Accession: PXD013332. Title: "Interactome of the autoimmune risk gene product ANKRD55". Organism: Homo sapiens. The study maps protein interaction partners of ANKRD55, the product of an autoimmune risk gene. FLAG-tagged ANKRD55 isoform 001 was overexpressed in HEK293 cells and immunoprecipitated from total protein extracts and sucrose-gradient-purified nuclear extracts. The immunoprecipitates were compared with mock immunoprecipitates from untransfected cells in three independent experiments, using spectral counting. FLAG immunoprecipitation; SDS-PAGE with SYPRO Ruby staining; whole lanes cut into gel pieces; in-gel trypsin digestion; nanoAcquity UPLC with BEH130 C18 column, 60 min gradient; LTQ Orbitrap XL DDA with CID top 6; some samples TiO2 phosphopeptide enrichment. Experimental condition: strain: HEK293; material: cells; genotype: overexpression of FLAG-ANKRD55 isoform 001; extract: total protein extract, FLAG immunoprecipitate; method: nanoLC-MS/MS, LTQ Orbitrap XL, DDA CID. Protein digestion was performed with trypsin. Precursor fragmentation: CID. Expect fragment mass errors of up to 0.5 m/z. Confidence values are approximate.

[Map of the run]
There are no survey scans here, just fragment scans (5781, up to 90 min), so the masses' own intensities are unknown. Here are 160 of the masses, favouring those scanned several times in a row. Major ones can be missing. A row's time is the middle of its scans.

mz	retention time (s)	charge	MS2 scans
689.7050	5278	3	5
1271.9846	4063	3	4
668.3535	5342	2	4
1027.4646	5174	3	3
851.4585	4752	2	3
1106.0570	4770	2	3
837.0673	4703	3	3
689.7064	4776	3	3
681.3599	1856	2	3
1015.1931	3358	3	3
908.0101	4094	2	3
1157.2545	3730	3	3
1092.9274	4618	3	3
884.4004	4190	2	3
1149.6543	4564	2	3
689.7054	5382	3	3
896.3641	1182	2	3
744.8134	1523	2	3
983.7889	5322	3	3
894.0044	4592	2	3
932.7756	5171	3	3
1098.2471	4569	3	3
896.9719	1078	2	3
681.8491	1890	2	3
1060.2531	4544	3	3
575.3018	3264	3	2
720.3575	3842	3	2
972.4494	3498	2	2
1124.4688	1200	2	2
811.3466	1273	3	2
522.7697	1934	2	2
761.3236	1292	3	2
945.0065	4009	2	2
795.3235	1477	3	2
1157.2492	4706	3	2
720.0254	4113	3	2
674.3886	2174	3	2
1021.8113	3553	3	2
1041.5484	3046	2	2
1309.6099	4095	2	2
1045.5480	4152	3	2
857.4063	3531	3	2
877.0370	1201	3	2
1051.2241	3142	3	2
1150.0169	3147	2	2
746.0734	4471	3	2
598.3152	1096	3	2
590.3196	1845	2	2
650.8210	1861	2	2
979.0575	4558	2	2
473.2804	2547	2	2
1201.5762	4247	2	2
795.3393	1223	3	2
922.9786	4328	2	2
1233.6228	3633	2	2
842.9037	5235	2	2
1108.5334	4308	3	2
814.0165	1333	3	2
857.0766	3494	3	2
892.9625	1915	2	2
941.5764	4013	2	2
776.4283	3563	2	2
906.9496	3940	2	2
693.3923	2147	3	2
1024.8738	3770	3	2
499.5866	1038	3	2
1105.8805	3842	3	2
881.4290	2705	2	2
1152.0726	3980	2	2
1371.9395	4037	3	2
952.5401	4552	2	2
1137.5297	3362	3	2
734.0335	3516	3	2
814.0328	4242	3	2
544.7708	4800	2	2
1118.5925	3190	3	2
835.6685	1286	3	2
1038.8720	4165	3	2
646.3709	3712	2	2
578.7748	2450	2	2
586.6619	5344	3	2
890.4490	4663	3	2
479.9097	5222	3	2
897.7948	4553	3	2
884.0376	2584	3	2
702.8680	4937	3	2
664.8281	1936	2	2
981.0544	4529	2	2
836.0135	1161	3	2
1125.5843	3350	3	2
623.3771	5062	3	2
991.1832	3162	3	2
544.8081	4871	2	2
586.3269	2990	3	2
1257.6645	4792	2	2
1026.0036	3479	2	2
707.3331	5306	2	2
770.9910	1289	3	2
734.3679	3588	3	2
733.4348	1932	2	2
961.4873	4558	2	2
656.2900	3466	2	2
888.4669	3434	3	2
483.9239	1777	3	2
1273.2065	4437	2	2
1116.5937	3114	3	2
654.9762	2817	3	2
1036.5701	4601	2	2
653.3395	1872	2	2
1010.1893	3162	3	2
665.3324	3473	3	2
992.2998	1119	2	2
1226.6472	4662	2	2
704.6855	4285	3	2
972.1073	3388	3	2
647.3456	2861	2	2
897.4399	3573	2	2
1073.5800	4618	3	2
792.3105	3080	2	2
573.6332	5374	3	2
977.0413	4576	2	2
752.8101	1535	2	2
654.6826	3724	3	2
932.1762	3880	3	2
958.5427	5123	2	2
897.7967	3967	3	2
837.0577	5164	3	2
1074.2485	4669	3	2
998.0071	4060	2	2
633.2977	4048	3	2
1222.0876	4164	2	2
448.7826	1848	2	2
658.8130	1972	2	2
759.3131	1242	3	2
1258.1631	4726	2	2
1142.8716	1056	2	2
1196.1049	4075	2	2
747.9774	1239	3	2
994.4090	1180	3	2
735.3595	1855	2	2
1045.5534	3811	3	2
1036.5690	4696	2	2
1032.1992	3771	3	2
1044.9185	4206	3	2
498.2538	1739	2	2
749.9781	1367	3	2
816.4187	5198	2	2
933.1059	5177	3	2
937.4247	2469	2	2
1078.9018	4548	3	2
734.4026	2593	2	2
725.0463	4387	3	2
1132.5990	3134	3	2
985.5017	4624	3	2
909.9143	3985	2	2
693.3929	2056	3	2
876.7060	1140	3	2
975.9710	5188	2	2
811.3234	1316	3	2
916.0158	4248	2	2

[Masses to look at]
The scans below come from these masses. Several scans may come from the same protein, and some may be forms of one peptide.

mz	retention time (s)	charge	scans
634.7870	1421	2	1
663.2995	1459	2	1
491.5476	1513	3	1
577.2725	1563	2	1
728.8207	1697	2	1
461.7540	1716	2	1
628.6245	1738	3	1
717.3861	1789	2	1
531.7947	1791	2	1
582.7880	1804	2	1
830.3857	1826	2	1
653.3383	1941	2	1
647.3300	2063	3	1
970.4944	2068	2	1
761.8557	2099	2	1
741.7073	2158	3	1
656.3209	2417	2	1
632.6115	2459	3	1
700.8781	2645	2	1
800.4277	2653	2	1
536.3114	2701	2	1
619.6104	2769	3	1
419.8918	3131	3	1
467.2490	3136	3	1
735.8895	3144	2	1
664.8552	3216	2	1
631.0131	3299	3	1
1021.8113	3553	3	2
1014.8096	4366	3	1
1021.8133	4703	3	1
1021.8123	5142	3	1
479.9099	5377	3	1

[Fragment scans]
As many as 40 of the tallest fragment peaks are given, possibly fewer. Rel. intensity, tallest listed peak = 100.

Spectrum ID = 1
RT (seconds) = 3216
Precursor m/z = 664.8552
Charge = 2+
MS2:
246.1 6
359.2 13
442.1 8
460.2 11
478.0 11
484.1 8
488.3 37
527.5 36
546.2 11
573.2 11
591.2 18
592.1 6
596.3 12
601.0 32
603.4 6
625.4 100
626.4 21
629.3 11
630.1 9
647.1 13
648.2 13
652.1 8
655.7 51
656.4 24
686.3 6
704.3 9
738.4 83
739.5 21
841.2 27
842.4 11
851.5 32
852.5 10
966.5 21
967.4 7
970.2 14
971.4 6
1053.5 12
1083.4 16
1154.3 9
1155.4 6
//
Marked peaks:
y_2	246.1
y_3	359.2
y_4	488.3
y_5	625.4
y_6	738.4
y_7	851.5
y_8	966.5
y_8^2+	484.1
y_9	1053.5
y_9^2+	527.5
y_10^2+	601.0
y_11^2+	629.3
b_5	478.0
b_6	591.2
b_7	704.3
b_8	841.2
b_9	970.2
b_10	1083.4
b_11	1154.3
b_5-H2O	460.2
b_6-H2O	573.2
b_7-H2O	686.3
precursor-H2O^2+	655.7
b_6 M+1	592.1
y_5 M+1	626.4
y_6 M+1	739.5
y_7 M+1	852.5
y_8 M+1	967.4
b_9 M+1	971.4
b_11 M+1	1155.4
Ranked matches:
1. AGFSDIIHELAR	0.99

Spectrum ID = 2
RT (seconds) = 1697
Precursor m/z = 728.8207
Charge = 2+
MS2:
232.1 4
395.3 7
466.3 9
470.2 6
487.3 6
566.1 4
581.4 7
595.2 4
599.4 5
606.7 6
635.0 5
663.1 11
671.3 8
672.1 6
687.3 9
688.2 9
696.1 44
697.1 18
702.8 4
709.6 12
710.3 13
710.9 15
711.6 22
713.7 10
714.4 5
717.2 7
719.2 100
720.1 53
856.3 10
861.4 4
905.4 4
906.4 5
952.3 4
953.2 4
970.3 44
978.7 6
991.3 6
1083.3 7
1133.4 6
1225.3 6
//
Marked peaks:
y_3	395.3
y_4	466.3
y_5	581.4
y_6	709.6
y_7	856.3
y_8	970.3
y_9	1083.3
y_10^2+	599.4
y_11^2+	635.0
y_12^2+	663.1
b_5	487.3
b_9	991.3
y_8-H2O	952.3
b_5-NH3	470.2
Ranked matches:
1. MGANINM[Oxidation]QDAYGR	0.99

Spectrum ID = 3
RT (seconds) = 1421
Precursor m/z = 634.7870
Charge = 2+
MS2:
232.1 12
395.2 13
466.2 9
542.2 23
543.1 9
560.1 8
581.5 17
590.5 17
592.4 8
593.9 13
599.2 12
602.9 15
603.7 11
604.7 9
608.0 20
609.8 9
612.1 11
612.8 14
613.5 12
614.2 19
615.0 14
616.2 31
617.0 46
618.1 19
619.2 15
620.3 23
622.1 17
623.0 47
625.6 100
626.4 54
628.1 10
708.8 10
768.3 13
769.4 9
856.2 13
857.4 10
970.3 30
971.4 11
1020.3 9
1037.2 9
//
Relative to scan 2, the neutral mass is about 188.07 Da lighter. Shared peaks include scan 2's y_4, y_5, y_8 and y_10^2+.
Marked peaks:
y_2	232.1
y_4	466.2
y_5	581.5
y_8	970.3
y_10^2+	599.2
b_5	560.1
y_3 or b_4-H2O	395.2
b_5-H2O or y_9^2+	542.2
y_7 or b_8-H2O	856.2
precursor-H2O^2+	625.6
y_8 M+1	971.4
Ranked matches:
1. ANINM[Oxidation]QDAYGR	0.99

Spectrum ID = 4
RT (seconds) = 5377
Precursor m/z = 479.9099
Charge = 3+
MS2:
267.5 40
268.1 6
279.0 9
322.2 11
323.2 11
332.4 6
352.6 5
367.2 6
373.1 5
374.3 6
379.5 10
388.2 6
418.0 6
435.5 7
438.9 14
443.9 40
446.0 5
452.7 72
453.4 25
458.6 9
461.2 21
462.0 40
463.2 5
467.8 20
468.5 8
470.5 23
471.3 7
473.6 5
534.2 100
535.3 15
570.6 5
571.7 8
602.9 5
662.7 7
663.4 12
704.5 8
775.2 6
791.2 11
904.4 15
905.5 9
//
Marked peaks:
y_2	322.2
y_4	534.2
y_4^2+	267.5
y_5	663.4
b_4	461.2
b_7	704.5
b_8^2+	388.2
b_9	904.4
b_9^2+	452.7
b_8-H2O^2+	379.5
b_9-H2O^2+	443.9
y_4 M+1	535.3
b_9 M+1	905.5
Ranked matches:
1. LPLHAATAEPDM[Oxidation]R	0.99

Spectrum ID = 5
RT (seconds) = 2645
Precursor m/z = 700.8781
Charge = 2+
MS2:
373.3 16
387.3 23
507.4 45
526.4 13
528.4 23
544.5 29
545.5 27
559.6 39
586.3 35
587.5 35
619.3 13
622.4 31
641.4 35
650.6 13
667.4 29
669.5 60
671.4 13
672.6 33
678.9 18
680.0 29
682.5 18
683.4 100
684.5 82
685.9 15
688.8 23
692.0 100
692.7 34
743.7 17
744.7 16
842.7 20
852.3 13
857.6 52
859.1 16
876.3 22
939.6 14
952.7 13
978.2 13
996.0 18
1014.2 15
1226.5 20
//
Marked peaks:
y_3	387.3
y_5	559.6
y_6	672.6
y_7	743.7
y_8	857.6
b_6	544.5
b_9	842.7
b_13	1226.5
b_6-H2O	526.4
b_7-NH3	641.4
precursor-H2O^2+	692.0
Ranked matches:
1. ASNGDVNALTAVIR	0.85
2. other	0.15

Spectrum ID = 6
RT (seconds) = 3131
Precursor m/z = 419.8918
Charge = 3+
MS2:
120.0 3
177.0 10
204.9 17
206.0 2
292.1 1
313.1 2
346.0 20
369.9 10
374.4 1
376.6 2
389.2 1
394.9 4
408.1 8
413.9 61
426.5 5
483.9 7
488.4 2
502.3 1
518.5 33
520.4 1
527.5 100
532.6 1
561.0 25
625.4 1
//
Compared with scan 1, this peptide measures about 71.04 Da lighter. The peaks in common include scan 1's y_4, y_5, y_8^2+ and y_9^2+.
Marked peaks:
y_4	488.4
y_5	625.4
y_5^2+	313.1
y_6^2+	369.9
y_7^2+	426.5
y_8^2+	483.9
y_9^2+	527.5
b_2	204.9
y_9-H2O^2+	518.5
y_9-H2O^3+	346.0
b_7-H2O^2+	376.6
a_2	177.0
precursor-H2O^3+	413.9
immonium F	120.0
Ranked matches:
1. GFSDIIHELAR	0.99

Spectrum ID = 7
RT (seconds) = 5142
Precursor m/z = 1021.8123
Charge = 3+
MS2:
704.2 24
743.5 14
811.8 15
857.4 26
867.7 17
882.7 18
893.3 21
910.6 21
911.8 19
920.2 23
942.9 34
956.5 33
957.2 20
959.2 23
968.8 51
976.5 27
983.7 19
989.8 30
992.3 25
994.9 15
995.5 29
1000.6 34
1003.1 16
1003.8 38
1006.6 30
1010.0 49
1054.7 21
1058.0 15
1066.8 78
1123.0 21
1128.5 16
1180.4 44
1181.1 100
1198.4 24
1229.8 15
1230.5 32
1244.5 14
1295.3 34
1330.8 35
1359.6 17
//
Marked peaks:
y_7	743.5
y_8	857.4
y_9	956.5
y_16^2+	811.8
y_17^2+	893.3
y_18^2+	942.9
y_20^2+	1066.8
y_21^2+	1123.0
y_23^2+	1230.5
y_25^2+	1359.6
b_7	704.2
b_18^2+	957.2
b_20^2+	1054.7
b_11 or y_22^2+	1180.4
Ranked matches:
1. GDSSEEVDLTM[Oxidation]VYQAASNGDVNALTAVIR with a sodium ion in place of a proton (+21.982 Da); the site is not settled	0.40
2. other	0.60

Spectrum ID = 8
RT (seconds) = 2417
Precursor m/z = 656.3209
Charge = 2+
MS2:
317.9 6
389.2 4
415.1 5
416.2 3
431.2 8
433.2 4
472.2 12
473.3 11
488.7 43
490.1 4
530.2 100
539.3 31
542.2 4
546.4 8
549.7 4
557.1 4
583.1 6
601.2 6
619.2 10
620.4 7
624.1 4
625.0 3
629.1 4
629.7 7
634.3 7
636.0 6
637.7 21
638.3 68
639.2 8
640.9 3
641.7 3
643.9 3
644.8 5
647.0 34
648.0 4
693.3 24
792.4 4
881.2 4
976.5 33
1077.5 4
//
Marked peaks:
y_3	431.2
y_4	546.4
y_5	693.3
y_6	792.4
y_8	976.5
y_8^2+	488.7
y_9	1077.5
y_9^2+	539.3
b_4	433.2
b_6	619.2
y_9-H2O^2+	530.2
b_4-H2O	415.1
precursor-H2O^2+	647.0
Ranked matches:
1. FSTPSVFDQQR	0.99

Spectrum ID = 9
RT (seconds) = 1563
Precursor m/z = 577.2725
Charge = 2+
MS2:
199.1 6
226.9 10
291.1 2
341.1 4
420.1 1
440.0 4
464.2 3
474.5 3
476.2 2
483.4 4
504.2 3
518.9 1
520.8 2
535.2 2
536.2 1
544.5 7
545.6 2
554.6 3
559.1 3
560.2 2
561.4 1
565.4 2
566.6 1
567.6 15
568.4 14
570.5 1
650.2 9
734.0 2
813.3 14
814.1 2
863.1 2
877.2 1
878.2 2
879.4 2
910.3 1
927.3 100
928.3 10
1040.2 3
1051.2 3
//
Marked peaks:
y_3	291.1
y_4	420.1
y_5	535.2
y_6	650.2
y_7	813.3
y_8	927.3
y_8^2+	464.2
y_9	1040.2
b_2	226.9
b_3	341.1
b_4	504.2
a_2	199.1
y_7 M+1	814.1
y_8 M+1	928.3
Ranked matches:
1. IINYDDESGK	0.99

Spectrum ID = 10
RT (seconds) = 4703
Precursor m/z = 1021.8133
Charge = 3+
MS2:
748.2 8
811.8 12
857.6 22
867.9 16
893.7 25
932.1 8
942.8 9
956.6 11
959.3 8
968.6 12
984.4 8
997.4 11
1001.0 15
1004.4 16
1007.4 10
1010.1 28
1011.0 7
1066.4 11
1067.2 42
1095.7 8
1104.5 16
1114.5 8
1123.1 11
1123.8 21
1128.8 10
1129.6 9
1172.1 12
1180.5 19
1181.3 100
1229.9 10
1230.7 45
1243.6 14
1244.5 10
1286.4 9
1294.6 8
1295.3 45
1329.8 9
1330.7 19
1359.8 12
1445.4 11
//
Marked peaks: none
Ranked matches: unassigned

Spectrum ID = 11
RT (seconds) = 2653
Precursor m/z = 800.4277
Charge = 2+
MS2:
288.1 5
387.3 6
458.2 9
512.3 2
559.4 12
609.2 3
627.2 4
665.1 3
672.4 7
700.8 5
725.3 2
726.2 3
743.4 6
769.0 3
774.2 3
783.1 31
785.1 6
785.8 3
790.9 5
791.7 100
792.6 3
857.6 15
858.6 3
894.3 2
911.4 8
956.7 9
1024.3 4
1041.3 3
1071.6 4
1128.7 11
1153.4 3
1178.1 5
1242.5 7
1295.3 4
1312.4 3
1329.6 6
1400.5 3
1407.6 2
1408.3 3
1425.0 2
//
Compared with scan 5, this peptide measures about 199.10 Da heavier. Recurring here: scan 5's y_3, y_5, y_6 and y_8.
Marked peaks:
y_2	288.1
y_3	387.3
y_4	458.2
y_5	559.4
y_6	672.4
y_8	857.6
y_9	956.7
y_10	1071.6
y_11	1128.7
y_12	1242.5
y_13	1329.6
y_14^2+	700.8
b_11	1041.3
b_6-NH3	512.3
b_7-NH3	627.2
b_8-H2O	725.3
b_8-NH3	726.2
b_10-NH3	911.4
b_11-NH3	1024.3
b_15-H2O	1407.6
precursor-H2O^2+	791.7
y_8 M+1	858.6
Ranked matches:
1. QAASNGDVNALTAVIR	0.99

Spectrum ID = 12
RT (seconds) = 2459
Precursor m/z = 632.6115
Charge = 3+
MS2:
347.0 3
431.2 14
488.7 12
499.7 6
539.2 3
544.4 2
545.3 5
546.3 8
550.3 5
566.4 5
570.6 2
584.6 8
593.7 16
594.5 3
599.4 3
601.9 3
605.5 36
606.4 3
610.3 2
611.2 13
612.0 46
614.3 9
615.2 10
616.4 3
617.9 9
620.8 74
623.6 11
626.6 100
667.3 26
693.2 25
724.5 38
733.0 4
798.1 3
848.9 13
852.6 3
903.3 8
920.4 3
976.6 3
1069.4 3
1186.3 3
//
Marked peaks: none
Ranked matches: unassigned

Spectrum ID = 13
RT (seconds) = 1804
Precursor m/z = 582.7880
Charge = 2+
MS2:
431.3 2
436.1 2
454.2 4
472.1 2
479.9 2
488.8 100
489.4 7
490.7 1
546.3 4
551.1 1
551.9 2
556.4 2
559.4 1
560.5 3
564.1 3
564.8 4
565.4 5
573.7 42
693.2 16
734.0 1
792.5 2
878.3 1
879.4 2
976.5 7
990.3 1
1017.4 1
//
Compared with scan 8, the neutral mass is about 147.07 Da lighter. Recurring here: scan 8's y_3, y_4, y_5, y_8 and y_8^2+. Shifted by that mass: that scan's b_6 to 472.1 (b_5 here).
Marked peaks:
y_3	431.3
y_4	546.3
y_5	693.2
y_7	879.4
y_8	976.5
y_8^2+	488.8
b_5	472.1
y_8-H2O^2+	479.9
b_5-H2O	454.2
precursor-H2O^2+	573.7
Ranked matches:
1. STPSVFDQQR	0.99

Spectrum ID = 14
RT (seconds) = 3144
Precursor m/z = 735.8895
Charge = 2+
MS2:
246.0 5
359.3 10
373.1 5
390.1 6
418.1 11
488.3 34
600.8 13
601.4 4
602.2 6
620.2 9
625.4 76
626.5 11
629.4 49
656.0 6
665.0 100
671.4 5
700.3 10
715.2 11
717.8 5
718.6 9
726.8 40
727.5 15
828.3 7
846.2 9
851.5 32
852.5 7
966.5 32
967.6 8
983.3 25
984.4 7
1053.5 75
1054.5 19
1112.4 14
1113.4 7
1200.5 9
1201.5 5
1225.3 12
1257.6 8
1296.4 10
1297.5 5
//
Against scan 1, this peptide measures about 142.07 Da heavier. Recurring here: that scan's y_3, y_4, y_5, y_7, y_8, y_9, y_10^2+ and y_11^2+. Shifted by that mass: that scan's b_5 to 620.2 (b_7 here), b_7 to 846.2 (b_9 here), b_8 to 983.3 (b_10 here), b_9 to 1112.4 (b_11 here), b_10 to 1225.3 (b_12 here).
Marked peaks:
y_2	246.0
y_3	359.3
y_4	488.3
y_5	625.4
y_7	851.5
y_8	966.5
y_9	1053.5
y_10	1200.5
y_10^2+	600.8
y_11	1257.6
y_11^2+	629.4
y_12^2+	665.0
y_13^2+	700.3
b_5	418.1
b_7	620.2
b_9	846.2
b_10	983.3
b_11	1112.4
b_12	1225.3
b_13	1296.4
y_12-H2O^2+	656.0
b_7-H2O	602.2
b_8-H2O	715.2
b_9-H2O	828.3
a_5	390.1
precursor-H2O^2+	726.8
y_5 M+1	626.5
y_7 M+1	852.5
y_8 M+1	967.6
b_10 M+1	984.4
y_9 M+1	1054.5
b_11 M+1	1113.4
y_10 M+1	1201.5
b_13 M+1	1297.5
Ranked matches:
1. AAAGFSDIIHELAR	0.99

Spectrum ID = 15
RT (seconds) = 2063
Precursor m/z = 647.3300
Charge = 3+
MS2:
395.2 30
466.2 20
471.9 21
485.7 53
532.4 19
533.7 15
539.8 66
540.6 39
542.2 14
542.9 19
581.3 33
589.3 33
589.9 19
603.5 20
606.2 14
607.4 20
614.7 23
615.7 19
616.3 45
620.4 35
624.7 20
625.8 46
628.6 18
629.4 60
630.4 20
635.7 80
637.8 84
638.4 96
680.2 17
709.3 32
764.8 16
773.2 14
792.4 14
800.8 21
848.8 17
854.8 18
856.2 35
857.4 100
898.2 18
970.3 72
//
Relative to scan 2, the neutral mass is about 483.34 Da heavier. Shared peaks include scan 2's y_3, y_4, y_5, y_6, y_7 and y_8.
Marked peaks:
y_3	395.2
y_4	466.2
y_5	581.3
y_6	709.3
y_7	856.2
y_8	970.3
y_9^2+	542.2
y_14^2+	800.8
b_10^2+	542.9
b_11^2+	616.3
b_12^2+	680.2
b_14^2+	773.2
b_15^2+	854.8
b_11-H2O^2+	607.4
y_8^2+ or b_9^2+	485.7
b_8 or y_15^2+	857.4
Ranked matches:
1. LLLKM[Oxidation]GANINM[Oxidation]QDAYGR	0.99

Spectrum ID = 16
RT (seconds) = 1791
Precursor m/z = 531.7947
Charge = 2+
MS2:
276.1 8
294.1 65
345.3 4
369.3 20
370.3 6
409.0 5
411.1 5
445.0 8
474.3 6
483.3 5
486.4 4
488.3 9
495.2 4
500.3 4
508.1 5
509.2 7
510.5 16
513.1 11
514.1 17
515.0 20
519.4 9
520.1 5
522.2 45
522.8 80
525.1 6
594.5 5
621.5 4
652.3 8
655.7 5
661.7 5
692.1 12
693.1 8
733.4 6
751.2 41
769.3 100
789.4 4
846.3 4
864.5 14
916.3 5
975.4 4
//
Marked peaks:
y_2	294.1
y_3	409.0
y_5	652.3
y_6	751.2
y_7	864.5
y_8^2+	483.3
b_4	411.1
b_7	769.3
b_8	916.3
y_2-H2O	276.1
y_6-H2O	733.4
b_5-H2O	508.1
precursor-H2O^2+	522.8
Ranked matches:
1. PTLVDKDFK	0.99

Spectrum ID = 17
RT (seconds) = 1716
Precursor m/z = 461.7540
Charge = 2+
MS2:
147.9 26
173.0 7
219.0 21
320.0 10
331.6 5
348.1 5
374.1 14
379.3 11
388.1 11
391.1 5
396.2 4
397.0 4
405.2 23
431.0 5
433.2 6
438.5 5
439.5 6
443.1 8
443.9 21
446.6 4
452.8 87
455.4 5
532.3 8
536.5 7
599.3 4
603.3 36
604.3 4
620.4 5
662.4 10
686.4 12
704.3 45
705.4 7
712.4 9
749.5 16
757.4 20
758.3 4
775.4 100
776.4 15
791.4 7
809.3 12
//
Against scan 4, this peptide measures about 515.21 Da lighter. Recurring here: that scan's b_7 and b_8^2+. Moved by the same mass: scan 4's y_5 to 147.9 (y_1 here).
Marked peaks:
y_1	147.9
y_2	219.0
y_3	320.0
y_4	391.1
y_6	599.3
y_7	712.4
y_8	809.3
y_8^2+	405.2
b_5	532.3
b_6	603.3
b_7	704.3
b_8	775.4
b_8^2+	388.1
y_8-H2O	791.4
b_7-H2O	686.4
b_8-H2O	757.4
a_4	433.2
precursor-H2O^2+	452.8
b_6 M+1	604.3
b_7 M+1	705.4
b_8-H2O M+1	758.3
b_8 M+1	776.4
Ranked matches:
1. LPLHAATAE	0.99

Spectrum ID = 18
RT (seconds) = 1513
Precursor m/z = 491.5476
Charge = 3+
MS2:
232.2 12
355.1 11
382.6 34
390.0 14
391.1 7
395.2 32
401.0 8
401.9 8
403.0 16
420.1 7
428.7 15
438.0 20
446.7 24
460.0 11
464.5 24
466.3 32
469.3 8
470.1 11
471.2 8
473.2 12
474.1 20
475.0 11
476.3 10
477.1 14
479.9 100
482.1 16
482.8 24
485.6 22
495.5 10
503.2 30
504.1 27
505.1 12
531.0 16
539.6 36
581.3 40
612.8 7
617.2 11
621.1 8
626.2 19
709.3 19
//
Relative to scan 2, this peptide measures about 15.99 Da heavier. Shared peaks include scan 2's y_3, y_4, y_5 and y_6. Moved by the same mass: that scan's b_5 to 503.2.
Marked peaks:
y_2	232.2
y_3	395.2
y_4	466.3
y_5	581.3
y_6	709.3
y_6^2+	355.1
y_7^2+	428.7
b_4	390.0
b_5	503.2
b_6	617.2
b_7^2+	382.6
b_8^2+	446.7
b_10^2+	539.6
b_11^2+	621.1
Ranked matches:
1. M[Oxidation]GANINM[Oxidation]QDAYGR	0.99

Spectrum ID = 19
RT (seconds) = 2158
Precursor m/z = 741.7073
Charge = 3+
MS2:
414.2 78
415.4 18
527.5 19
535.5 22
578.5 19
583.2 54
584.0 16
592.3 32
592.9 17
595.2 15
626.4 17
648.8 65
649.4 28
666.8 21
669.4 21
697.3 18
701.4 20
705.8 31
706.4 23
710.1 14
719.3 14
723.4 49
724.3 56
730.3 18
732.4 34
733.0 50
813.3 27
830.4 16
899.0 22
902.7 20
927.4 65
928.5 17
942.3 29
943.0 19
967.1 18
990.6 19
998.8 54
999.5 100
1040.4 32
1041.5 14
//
Relative to scan 9, this peptide measures about 1069.57 Da heavier. Shared peaks include scan 9's y_7, y_8 and y_9. Moved by the same mass, divided by the ion's charge: scan 9's y_8^2+ to 998.8 (y_18^2+ here).
Marked peaks:
y_7	813.3
y_8	927.4
y_9	1040.4
y_12^2+	669.4
y_15^2+	830.4
y_16^2+	899.0
y_17^2+	942.3
y_18^2+	998.8
b_6	701.4
b_11^2+	592.3
b_12^2+	648.8
b_13^2+	705.8
b_16^2+	902.7
b_17^2+	967.1
y_8 M+1	928.5
y_9 M+1	1041.5
Ranked matches:
1. IILSHHQGPSIINYDDESGK	0.99

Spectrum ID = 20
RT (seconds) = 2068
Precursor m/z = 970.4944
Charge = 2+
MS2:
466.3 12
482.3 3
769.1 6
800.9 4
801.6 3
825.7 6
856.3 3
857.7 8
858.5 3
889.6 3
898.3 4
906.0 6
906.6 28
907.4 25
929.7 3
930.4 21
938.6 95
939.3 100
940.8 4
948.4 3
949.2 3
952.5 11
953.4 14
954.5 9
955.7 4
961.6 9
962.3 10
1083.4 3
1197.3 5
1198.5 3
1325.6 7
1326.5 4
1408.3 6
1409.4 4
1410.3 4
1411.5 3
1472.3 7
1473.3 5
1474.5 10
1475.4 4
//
The same neutral mass as scan 15, at another charge and at about the same time. Shared peaks include scan 15's y_4, y_7 and y_14^2+.
Marked peaks:
y_4	466.3
y_7	856.3
y_9	1083.4
y_10	1197.3
y_12	1325.6
y_13	1472.3
y_14^2+	800.9
b_13	1474.5
b_9-H2O	952.5
b_9-NH3	953.4
y_15^2+ or b_8	857.7
precursor-H2O^2+	961.6
precursor-NH3^2+	962.3
b_9-NH3 M+1	954.5
y_10 M+1	1198.5
y_12 M+1	1326.5
y_13 M+1	1473.3
b_13 M+1	1475.4
Ranked matches:
1. LLLKM[Oxidation]GANINM[Oxidation]QDAYGR	0.90

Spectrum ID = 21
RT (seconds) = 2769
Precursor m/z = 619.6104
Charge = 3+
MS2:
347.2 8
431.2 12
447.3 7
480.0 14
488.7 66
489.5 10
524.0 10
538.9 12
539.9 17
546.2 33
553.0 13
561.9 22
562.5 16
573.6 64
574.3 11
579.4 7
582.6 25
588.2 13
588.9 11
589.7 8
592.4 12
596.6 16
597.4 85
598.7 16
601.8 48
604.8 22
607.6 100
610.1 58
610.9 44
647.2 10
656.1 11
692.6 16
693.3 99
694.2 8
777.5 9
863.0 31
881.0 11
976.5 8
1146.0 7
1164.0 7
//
Against scan 8, this peptide measures about 545.18 Da heavier. Shared peaks include that scan's y_3, y_8 and y_8^2+.
Marked peaks:
y_3	431.2
y_8	976.5
y_8^2+	488.7
y_5^2+ or b_6^2+	347.2
b_5 or y_4	546.2
y_10^2+ or b_11^2+	582.6
b_12-H2O^2+ or y_11-H2O^2+	647.2
b_12^2+ or y_11^2+	656.1
y_5 or b_6	693.3
Ranked matches:
1. [Gln->pyro-Glu]-QATM[Oxidation]DFSTPSVFDQQR	0.90

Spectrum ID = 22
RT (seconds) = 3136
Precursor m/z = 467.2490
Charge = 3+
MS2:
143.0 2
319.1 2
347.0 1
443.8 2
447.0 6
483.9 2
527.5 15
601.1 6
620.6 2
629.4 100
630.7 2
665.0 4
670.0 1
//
Relative to scan 1, this peptide measures about 71.03 Da heavier. The peaks in common include scan 1's y_9^2+, y_10^2+ and y_11^2+.
Marked peaks:
y_9^2+	527.5
y_10^2+	601.1
y_11^2+	629.4
y_12^2+	665.0
Ranked matches:
1. AAGFSDIIHELAR	0.90

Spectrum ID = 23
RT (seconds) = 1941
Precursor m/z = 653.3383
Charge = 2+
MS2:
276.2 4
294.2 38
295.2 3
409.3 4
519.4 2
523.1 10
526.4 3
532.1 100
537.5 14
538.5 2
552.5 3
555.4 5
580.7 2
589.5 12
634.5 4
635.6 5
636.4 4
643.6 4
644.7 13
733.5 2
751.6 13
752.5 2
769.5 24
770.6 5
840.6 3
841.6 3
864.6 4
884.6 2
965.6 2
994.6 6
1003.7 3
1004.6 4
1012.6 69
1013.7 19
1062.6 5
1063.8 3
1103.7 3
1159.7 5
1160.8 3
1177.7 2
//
Against scan 16, this peptide measures about 243.09 Da heavier. The peaks in common include that scan's y_2, y_3, y_6 and y_7. Moved by the same mass: scan 16's b_7 to 1012.6 (b_10 here).
Marked peaks:
y_2	294.2
y_3	409.3
y_4	537.5
y_6	751.6
y_7	864.6
y_8	965.6
y_9	1062.6
y_9^2+	532.1
y_10	1177.7
y_10^2+	589.5
b_6	555.4
b_8	769.5
b_10	1012.6
y_4-H2O	519.4
y_5-H2O	634.5
y_6-H2O	733.5
y_9-H2O^2+	523.1
b_10-H2O	994.6
precursor-H2O^2+	644.7
y_4 M+1	538.5
y_6 M+1	752.5
b_8 M+1	770.6
b_10 M+1	1013.7
y_9 M+1	1063.8
Ranked matches:
1. GADPTLVDKDFK	0.99

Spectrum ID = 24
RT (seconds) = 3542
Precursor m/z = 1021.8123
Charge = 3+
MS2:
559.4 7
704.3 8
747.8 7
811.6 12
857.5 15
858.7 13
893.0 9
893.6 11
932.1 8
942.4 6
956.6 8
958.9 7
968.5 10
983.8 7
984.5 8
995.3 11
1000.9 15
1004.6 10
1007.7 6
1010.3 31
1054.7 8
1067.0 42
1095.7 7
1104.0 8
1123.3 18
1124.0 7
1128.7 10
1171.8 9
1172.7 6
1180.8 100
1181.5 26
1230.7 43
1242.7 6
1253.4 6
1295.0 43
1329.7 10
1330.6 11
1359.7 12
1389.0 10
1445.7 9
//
Marked peaks: none
Ranked matches: no reliable match

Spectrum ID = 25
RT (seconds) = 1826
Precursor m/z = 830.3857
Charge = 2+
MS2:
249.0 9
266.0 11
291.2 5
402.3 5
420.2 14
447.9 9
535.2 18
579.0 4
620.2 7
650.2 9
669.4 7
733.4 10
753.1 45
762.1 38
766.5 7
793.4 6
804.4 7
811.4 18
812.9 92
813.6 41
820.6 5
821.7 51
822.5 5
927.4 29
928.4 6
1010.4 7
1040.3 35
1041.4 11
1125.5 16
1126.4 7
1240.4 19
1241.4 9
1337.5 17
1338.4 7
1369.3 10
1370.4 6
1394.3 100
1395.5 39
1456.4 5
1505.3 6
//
Relative to scan 9, the neutral mass is about 506.23 Da heavier. Shared peaks include scan 9's y_3, y_5, y_6, y_7, y_8 and y_9. Shifted by that mass: that scan's b_2 to 733.4 (b_7 here), b_4 to 1010.4 (b_9 here).
Marked peaks:
y_3	291.2
y_5	535.2
y_6	650.2
y_7	812.9
y_8	927.4
y_9	1040.3
y_12	1337.5
y_12^2+	669.4
y_13	1394.3
y_14^2+	762.1
b_2	266.0
b_6	620.2
b_7	733.4
b_9	1010.4
b_10	1125.5
b_12	1369.3
b_13	1456.4
y_14-H2O^2+	753.1
b_2-NH3	249.0
y_4 or b_4	420.2
y_11 or b_11	1240.4
precursor-H2O^2+	821.7
y_8 M+1	928.4
y_9 M+1	1041.4
b_10 M+1	1126.4
y_12 M+1	1338.4
b_12 M+1	1370.4
y_13 M+1	1395.5
Ranked matches:
1. HQGPSIINYDDESGK	0.99

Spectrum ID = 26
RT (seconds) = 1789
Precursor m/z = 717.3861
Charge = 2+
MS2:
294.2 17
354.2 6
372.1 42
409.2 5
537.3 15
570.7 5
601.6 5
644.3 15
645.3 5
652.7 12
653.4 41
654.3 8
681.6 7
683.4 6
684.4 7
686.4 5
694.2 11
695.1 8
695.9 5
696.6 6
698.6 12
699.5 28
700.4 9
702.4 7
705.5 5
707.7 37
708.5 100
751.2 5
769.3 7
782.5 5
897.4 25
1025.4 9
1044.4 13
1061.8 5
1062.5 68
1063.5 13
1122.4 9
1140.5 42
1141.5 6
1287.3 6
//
Compared with scan 23, this peptide measures about 128.10 Da heavier. Recurring here: scan 23's y_2, y_3, y_4, y_6 and y_9. Shifted by that mass, divided by the ion's charge: that scan's b_6 to 683.4 (b_7 here), b_8 to 897.4 (b_9 here), b_10 to 1140.5 (b_11 here), y_10^2+ to 653.4 (y_12^2+ here).
Marked peaks:
y_2	294.2
y_3	409.2
y_4	537.3
y_6	751.2
y_9	1062.5
y_12^2+	653.4
b_4	372.1
b_7	683.4
b_8	782.5
b_9	897.4
b_10	1025.4
b_11	1140.5
b_11^2+	570.7
b_4-H2O	354.2
b_11-H2O	1122.4
b_12^2+ or y_12-H2O^2+	644.3
precursor-H2O^2+	708.5
y_9 M+1	1063.5
b_11 M+1	1141.5
Ranked matches:
1. KGADPTLVDKDFK	0.99

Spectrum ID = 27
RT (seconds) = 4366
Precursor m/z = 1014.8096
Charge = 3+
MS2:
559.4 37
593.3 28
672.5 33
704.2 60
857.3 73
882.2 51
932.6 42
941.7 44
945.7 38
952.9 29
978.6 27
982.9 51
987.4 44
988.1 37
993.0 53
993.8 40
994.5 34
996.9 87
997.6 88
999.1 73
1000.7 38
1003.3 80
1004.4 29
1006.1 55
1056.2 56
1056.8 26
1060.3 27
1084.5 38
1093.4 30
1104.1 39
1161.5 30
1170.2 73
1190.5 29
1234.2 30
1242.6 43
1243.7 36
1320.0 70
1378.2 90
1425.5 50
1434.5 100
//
Compared with scan 11, the neutral mass is about 1442.57 Da heavier. Recurring here: that scan's y_5, y_6 and y_8.
Marked peaks:
y_5	559.4
y_6	672.5
y_8	857.3
y_17^2+	882.2
y_20^2+	1056.2
y_22^2+	1170.2
b_7	704.2
b_21^2+	1093.4
b_24^2+	1242.6
b_27^2+	1378.2
b_28^2+	1434.5
b_21-H2O^2+	1084.5
y_22-NH3^2+ or y_22-H2O^2+	1161.5
Ranked matches:
1. GDSSEEVDLTM[Oxidation]VYQAASN[Deamidated]GDVNALTAVIR	0.90

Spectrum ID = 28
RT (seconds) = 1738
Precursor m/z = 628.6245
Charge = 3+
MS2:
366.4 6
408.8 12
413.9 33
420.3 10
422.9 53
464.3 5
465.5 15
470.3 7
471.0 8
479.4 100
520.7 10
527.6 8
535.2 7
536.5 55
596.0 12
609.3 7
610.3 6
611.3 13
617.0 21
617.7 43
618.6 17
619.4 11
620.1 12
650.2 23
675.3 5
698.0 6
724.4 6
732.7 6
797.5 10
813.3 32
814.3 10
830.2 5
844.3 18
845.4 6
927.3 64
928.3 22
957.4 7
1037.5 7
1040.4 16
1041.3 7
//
Against scan 25, this peptide measures about 224.09 Da heavier. Shared peaks include scan 25's y_5, y_6, y_7, y_8 and y_9. Moved by the same mass: that scan's b_6 to 844.3 (b_8 here), b_7 to 957.4 (b_9 here).
Marked peaks:
y_4	420.3
y_5	535.2
y_6	650.2
y_7	813.3
y_8	927.3
y_8^2+	464.3
y_9	1040.4
y_9^2+	520.7
y_13^2+	698.0
y_15^2+	830.2
b_8	844.3
b_8^2+	422.9
b_9	957.4
b_9^2+	479.4
b_10^2+	536.5
b_11^2+	617.7
b_12^2+	675.3
b_13^2+	732.7
b_14^2+	797.5
b_8-H2O^2+	413.9
b_9-H2O^2+	470.3
y_7 M+1	814.3
b_8 M+1	845.4
y_8 M+1	928.3
y_9 M+1	1041.3
Ranked matches:
1. SHHQGPSIINYDDESGK	0.99

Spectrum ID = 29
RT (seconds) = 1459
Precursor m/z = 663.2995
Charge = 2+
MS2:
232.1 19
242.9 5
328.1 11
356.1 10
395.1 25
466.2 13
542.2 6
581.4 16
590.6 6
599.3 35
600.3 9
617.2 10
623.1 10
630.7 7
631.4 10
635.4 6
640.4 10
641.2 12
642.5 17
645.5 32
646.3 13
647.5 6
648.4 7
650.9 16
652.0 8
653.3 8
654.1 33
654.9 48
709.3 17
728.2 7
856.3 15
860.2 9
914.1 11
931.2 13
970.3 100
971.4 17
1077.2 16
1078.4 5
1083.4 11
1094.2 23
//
Compared with scan 3, the neutral mass is about 57.02 Da heavier. Shared peaks include scan 3's y_2, y_4, y_5 and y_8. Shifted by that mass: that scan's b_5 to 617.2 (b_6 here).
Marked peaks:
y_2	232.1
y_3	395.1
y_4	466.2
y_5	581.4
y_6	709.3
y_7	856.3
y_8	970.3
y_9	1083.4
y_9^2+	542.2
b_3	242.9
b_4	356.1
b_6	617.2
b_8	860.2
b_9	931.2
b_10	1094.2
b_7-NH3	728.2
a_4	328.1
y_10^2+ or b_6-H2O	599.3
precursor-H2O^2+	654.1
y_8 M+1	971.4
Ranked matches:
1. GANINM[Oxidation]QDAYGR	0.99

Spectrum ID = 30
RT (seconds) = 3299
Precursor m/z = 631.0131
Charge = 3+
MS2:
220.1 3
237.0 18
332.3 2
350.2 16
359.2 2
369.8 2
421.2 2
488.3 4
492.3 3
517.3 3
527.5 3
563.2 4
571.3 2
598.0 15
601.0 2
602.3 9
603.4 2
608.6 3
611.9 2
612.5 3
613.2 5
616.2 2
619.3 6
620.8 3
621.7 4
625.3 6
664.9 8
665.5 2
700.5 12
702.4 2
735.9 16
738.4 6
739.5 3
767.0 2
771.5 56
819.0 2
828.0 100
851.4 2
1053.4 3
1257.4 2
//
Relative to scan 14, the neutral mass is about 420.25 Da heavier. The peaks in common include that scan's y_3, y_4, y_7, y_9, y_12^2+ and y_13^2+.
Marked peaks:
y_3	359.2
y_4	488.3
y_6	738.4
y_6^2+	369.8
y_7	851.4
y_9	1053.4
y_9^2+	527.5
y_12^2+	664.9
y_13^2+	700.5
y_14^2+	735.9
y_15^2+	771.5
y_16^2+	828.0
y_17^3+	598.0
b_2	237.0
b_3	350.2
b_4	421.2
b_5	492.3
b_6	563.2
b_14^2+	702.4
b_7-H2O	616.2
y_6 M+1	739.5
Ranked matches:
1. VHIAAAAGFSDIIHELAR	0.99

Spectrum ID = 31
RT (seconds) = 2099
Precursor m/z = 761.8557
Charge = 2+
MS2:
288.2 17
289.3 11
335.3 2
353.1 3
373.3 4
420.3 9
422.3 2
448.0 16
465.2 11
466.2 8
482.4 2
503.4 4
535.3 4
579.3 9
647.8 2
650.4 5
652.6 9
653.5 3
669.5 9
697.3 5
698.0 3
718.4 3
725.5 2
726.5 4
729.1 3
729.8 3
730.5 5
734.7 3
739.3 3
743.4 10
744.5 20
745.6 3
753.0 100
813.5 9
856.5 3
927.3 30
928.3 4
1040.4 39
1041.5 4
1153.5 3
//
Against scan 25, this peptide measures about 137.06 Da lighter. The peaks in common include scan 25's y_5, y_6, y_8, y_9 and y_12^2+.
Marked peaks:
y_4	420.3
y_5	535.3
y_6	650.4
y_7	813.5
y_8	927.3
y_9	1040.4
y_10	1153.5
y_12^2+	669.5
y_13^2+	698.0
b_4-NH3	353.1
b_5-H2O	465.2
b_6-NH3	579.3
b_8-NH3	856.5
precursor-H2O^2+	753.0
y_8 M+1	928.3
y_9 M+1	1041.5
Ranked matches:
1. QGPSIINYDDESGK	0.99

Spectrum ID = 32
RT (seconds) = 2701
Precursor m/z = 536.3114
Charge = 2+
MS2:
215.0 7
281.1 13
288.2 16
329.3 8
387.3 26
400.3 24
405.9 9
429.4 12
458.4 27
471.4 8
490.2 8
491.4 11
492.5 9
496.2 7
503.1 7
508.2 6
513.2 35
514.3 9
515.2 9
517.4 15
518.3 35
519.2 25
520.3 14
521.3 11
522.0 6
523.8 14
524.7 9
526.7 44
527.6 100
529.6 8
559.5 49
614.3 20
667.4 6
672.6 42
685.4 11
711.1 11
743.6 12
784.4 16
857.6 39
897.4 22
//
Relative to scan 5, this peptide measures about 329.13 Da lighter. Shared peaks include scan 5's y_3, y_5, y_6, y_7 and y_8. Shifted by that mass: that scan's b_6 to 215.0 (b_2 here), b_9 to 513.2 (b_5 here), b_13 to 897.4 (b_9 here).
Marked peaks:
y_2	288.2
y_3	387.3
y_4	458.4
y_5	559.5
y_6	672.6
y_7	743.6
y_8	857.6
y_8^2+	429.4
b_2	215.0
b_3	329.3
b_4	400.3
b_5	513.2
b_6	614.3
b_7	685.4
b_8	784.4
b_9	897.4
b_5-NH3	496.2
b_7-H2O	667.4
precursor-H2O^2+	527.6
b_5 M+1	514.3
Ranked matches:
1. DVNALTAVIR	0.99

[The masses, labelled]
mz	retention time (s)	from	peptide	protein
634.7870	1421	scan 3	ANINM[Oxidation]QDAYGR	ANKRD55
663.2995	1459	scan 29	GANINM[Oxidation]QDAYGR	ANKRD55
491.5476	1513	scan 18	M[Oxidation]GANINM[Oxidation]QDAYGR	ANKRD55
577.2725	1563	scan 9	IINYDDESGK	ANKRD55
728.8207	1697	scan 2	MGANINM[Oxidation]QDAYGR	ANKRD55
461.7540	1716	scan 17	LPLHAATAE	ANKRD55
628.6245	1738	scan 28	SHHQGPSIINYDDESGK	ANKRD55
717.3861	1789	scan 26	KGADPTLVDKDFK	ANKRD55
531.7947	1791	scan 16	PTLVDKDFK	ANKRD55
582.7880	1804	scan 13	STPSVFDQQR	ANKRD55
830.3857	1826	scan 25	HQGPSIINYDDESGK	ANKRD55
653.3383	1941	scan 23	GADPTLVDKDFK	ANKRD55
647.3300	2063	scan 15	LLLKM[Oxidation]GANINM[Oxidation]QDAYGR	ANKRD55
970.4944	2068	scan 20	LLLKM[Oxidation]GANINM[Oxidation]QDAYGR	ANKRD55
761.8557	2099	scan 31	QGPSIINYDDESGK	ANKRD55
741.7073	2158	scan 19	IILSHHQGPSIINYDDESGK	ANKRD55
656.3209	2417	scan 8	FSTPSVFDQQR	ANKRD55
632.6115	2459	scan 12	unassigned	-
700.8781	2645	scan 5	ASNGDVNALTAVIR	ANKRD55
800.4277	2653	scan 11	QAASNGDVNALTAVIR	ANKRD55
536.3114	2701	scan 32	DVNALTAVIR	ANKRD55
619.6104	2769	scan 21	[Gln->pyro-Glu]-QATM[Oxidation]DFSTPSVFDQQR	ANKRD55
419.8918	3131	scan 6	GFSDIIHELAR	ANKRD55
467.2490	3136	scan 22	AAGFSDIIHELAR	ANKRD55
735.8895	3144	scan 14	AAAGFSDIIHELAR	ANKRD55
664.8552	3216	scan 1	AGFSDIIHELAR	ANKRD55
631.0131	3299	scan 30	VHIAAAAGFSDIIHELAR	ANKRD55
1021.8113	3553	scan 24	unassigned	-
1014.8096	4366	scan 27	GDSSEEVDLTM[Oxidation]VYQAASN[Deamidated]GDVNALTAVIR	ANKRD55
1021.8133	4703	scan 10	unassigned	-
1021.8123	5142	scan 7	GDSSEEVDLTM[Oxidation]VYQAASNGDVNALTAVIR + a sodium ion in place of a proton (+21.982 Da) (site open) (only a guess)	ANKRD55, if the peptide is right
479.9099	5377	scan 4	LPLHAATAEPDM[Oxidation]R	ANKRD55

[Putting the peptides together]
- Scans 1, 2, 3, 4, 5, 6, 8, 9, 11, 13, 14, 15, 16, 17, 18, 19, 20, 21, 22, 23, 25, 26, 27, 28, 29, 30, 31 and 32: 26 peptides of Ankyrin repeat domain-containing protein 55 (ANKRD55, Q3KP44). These scans cover residues 4-48, 79-95, 129-141, 184-196, 213-232 and 235-252 of its 614 residues. Scan 7 may belong here too.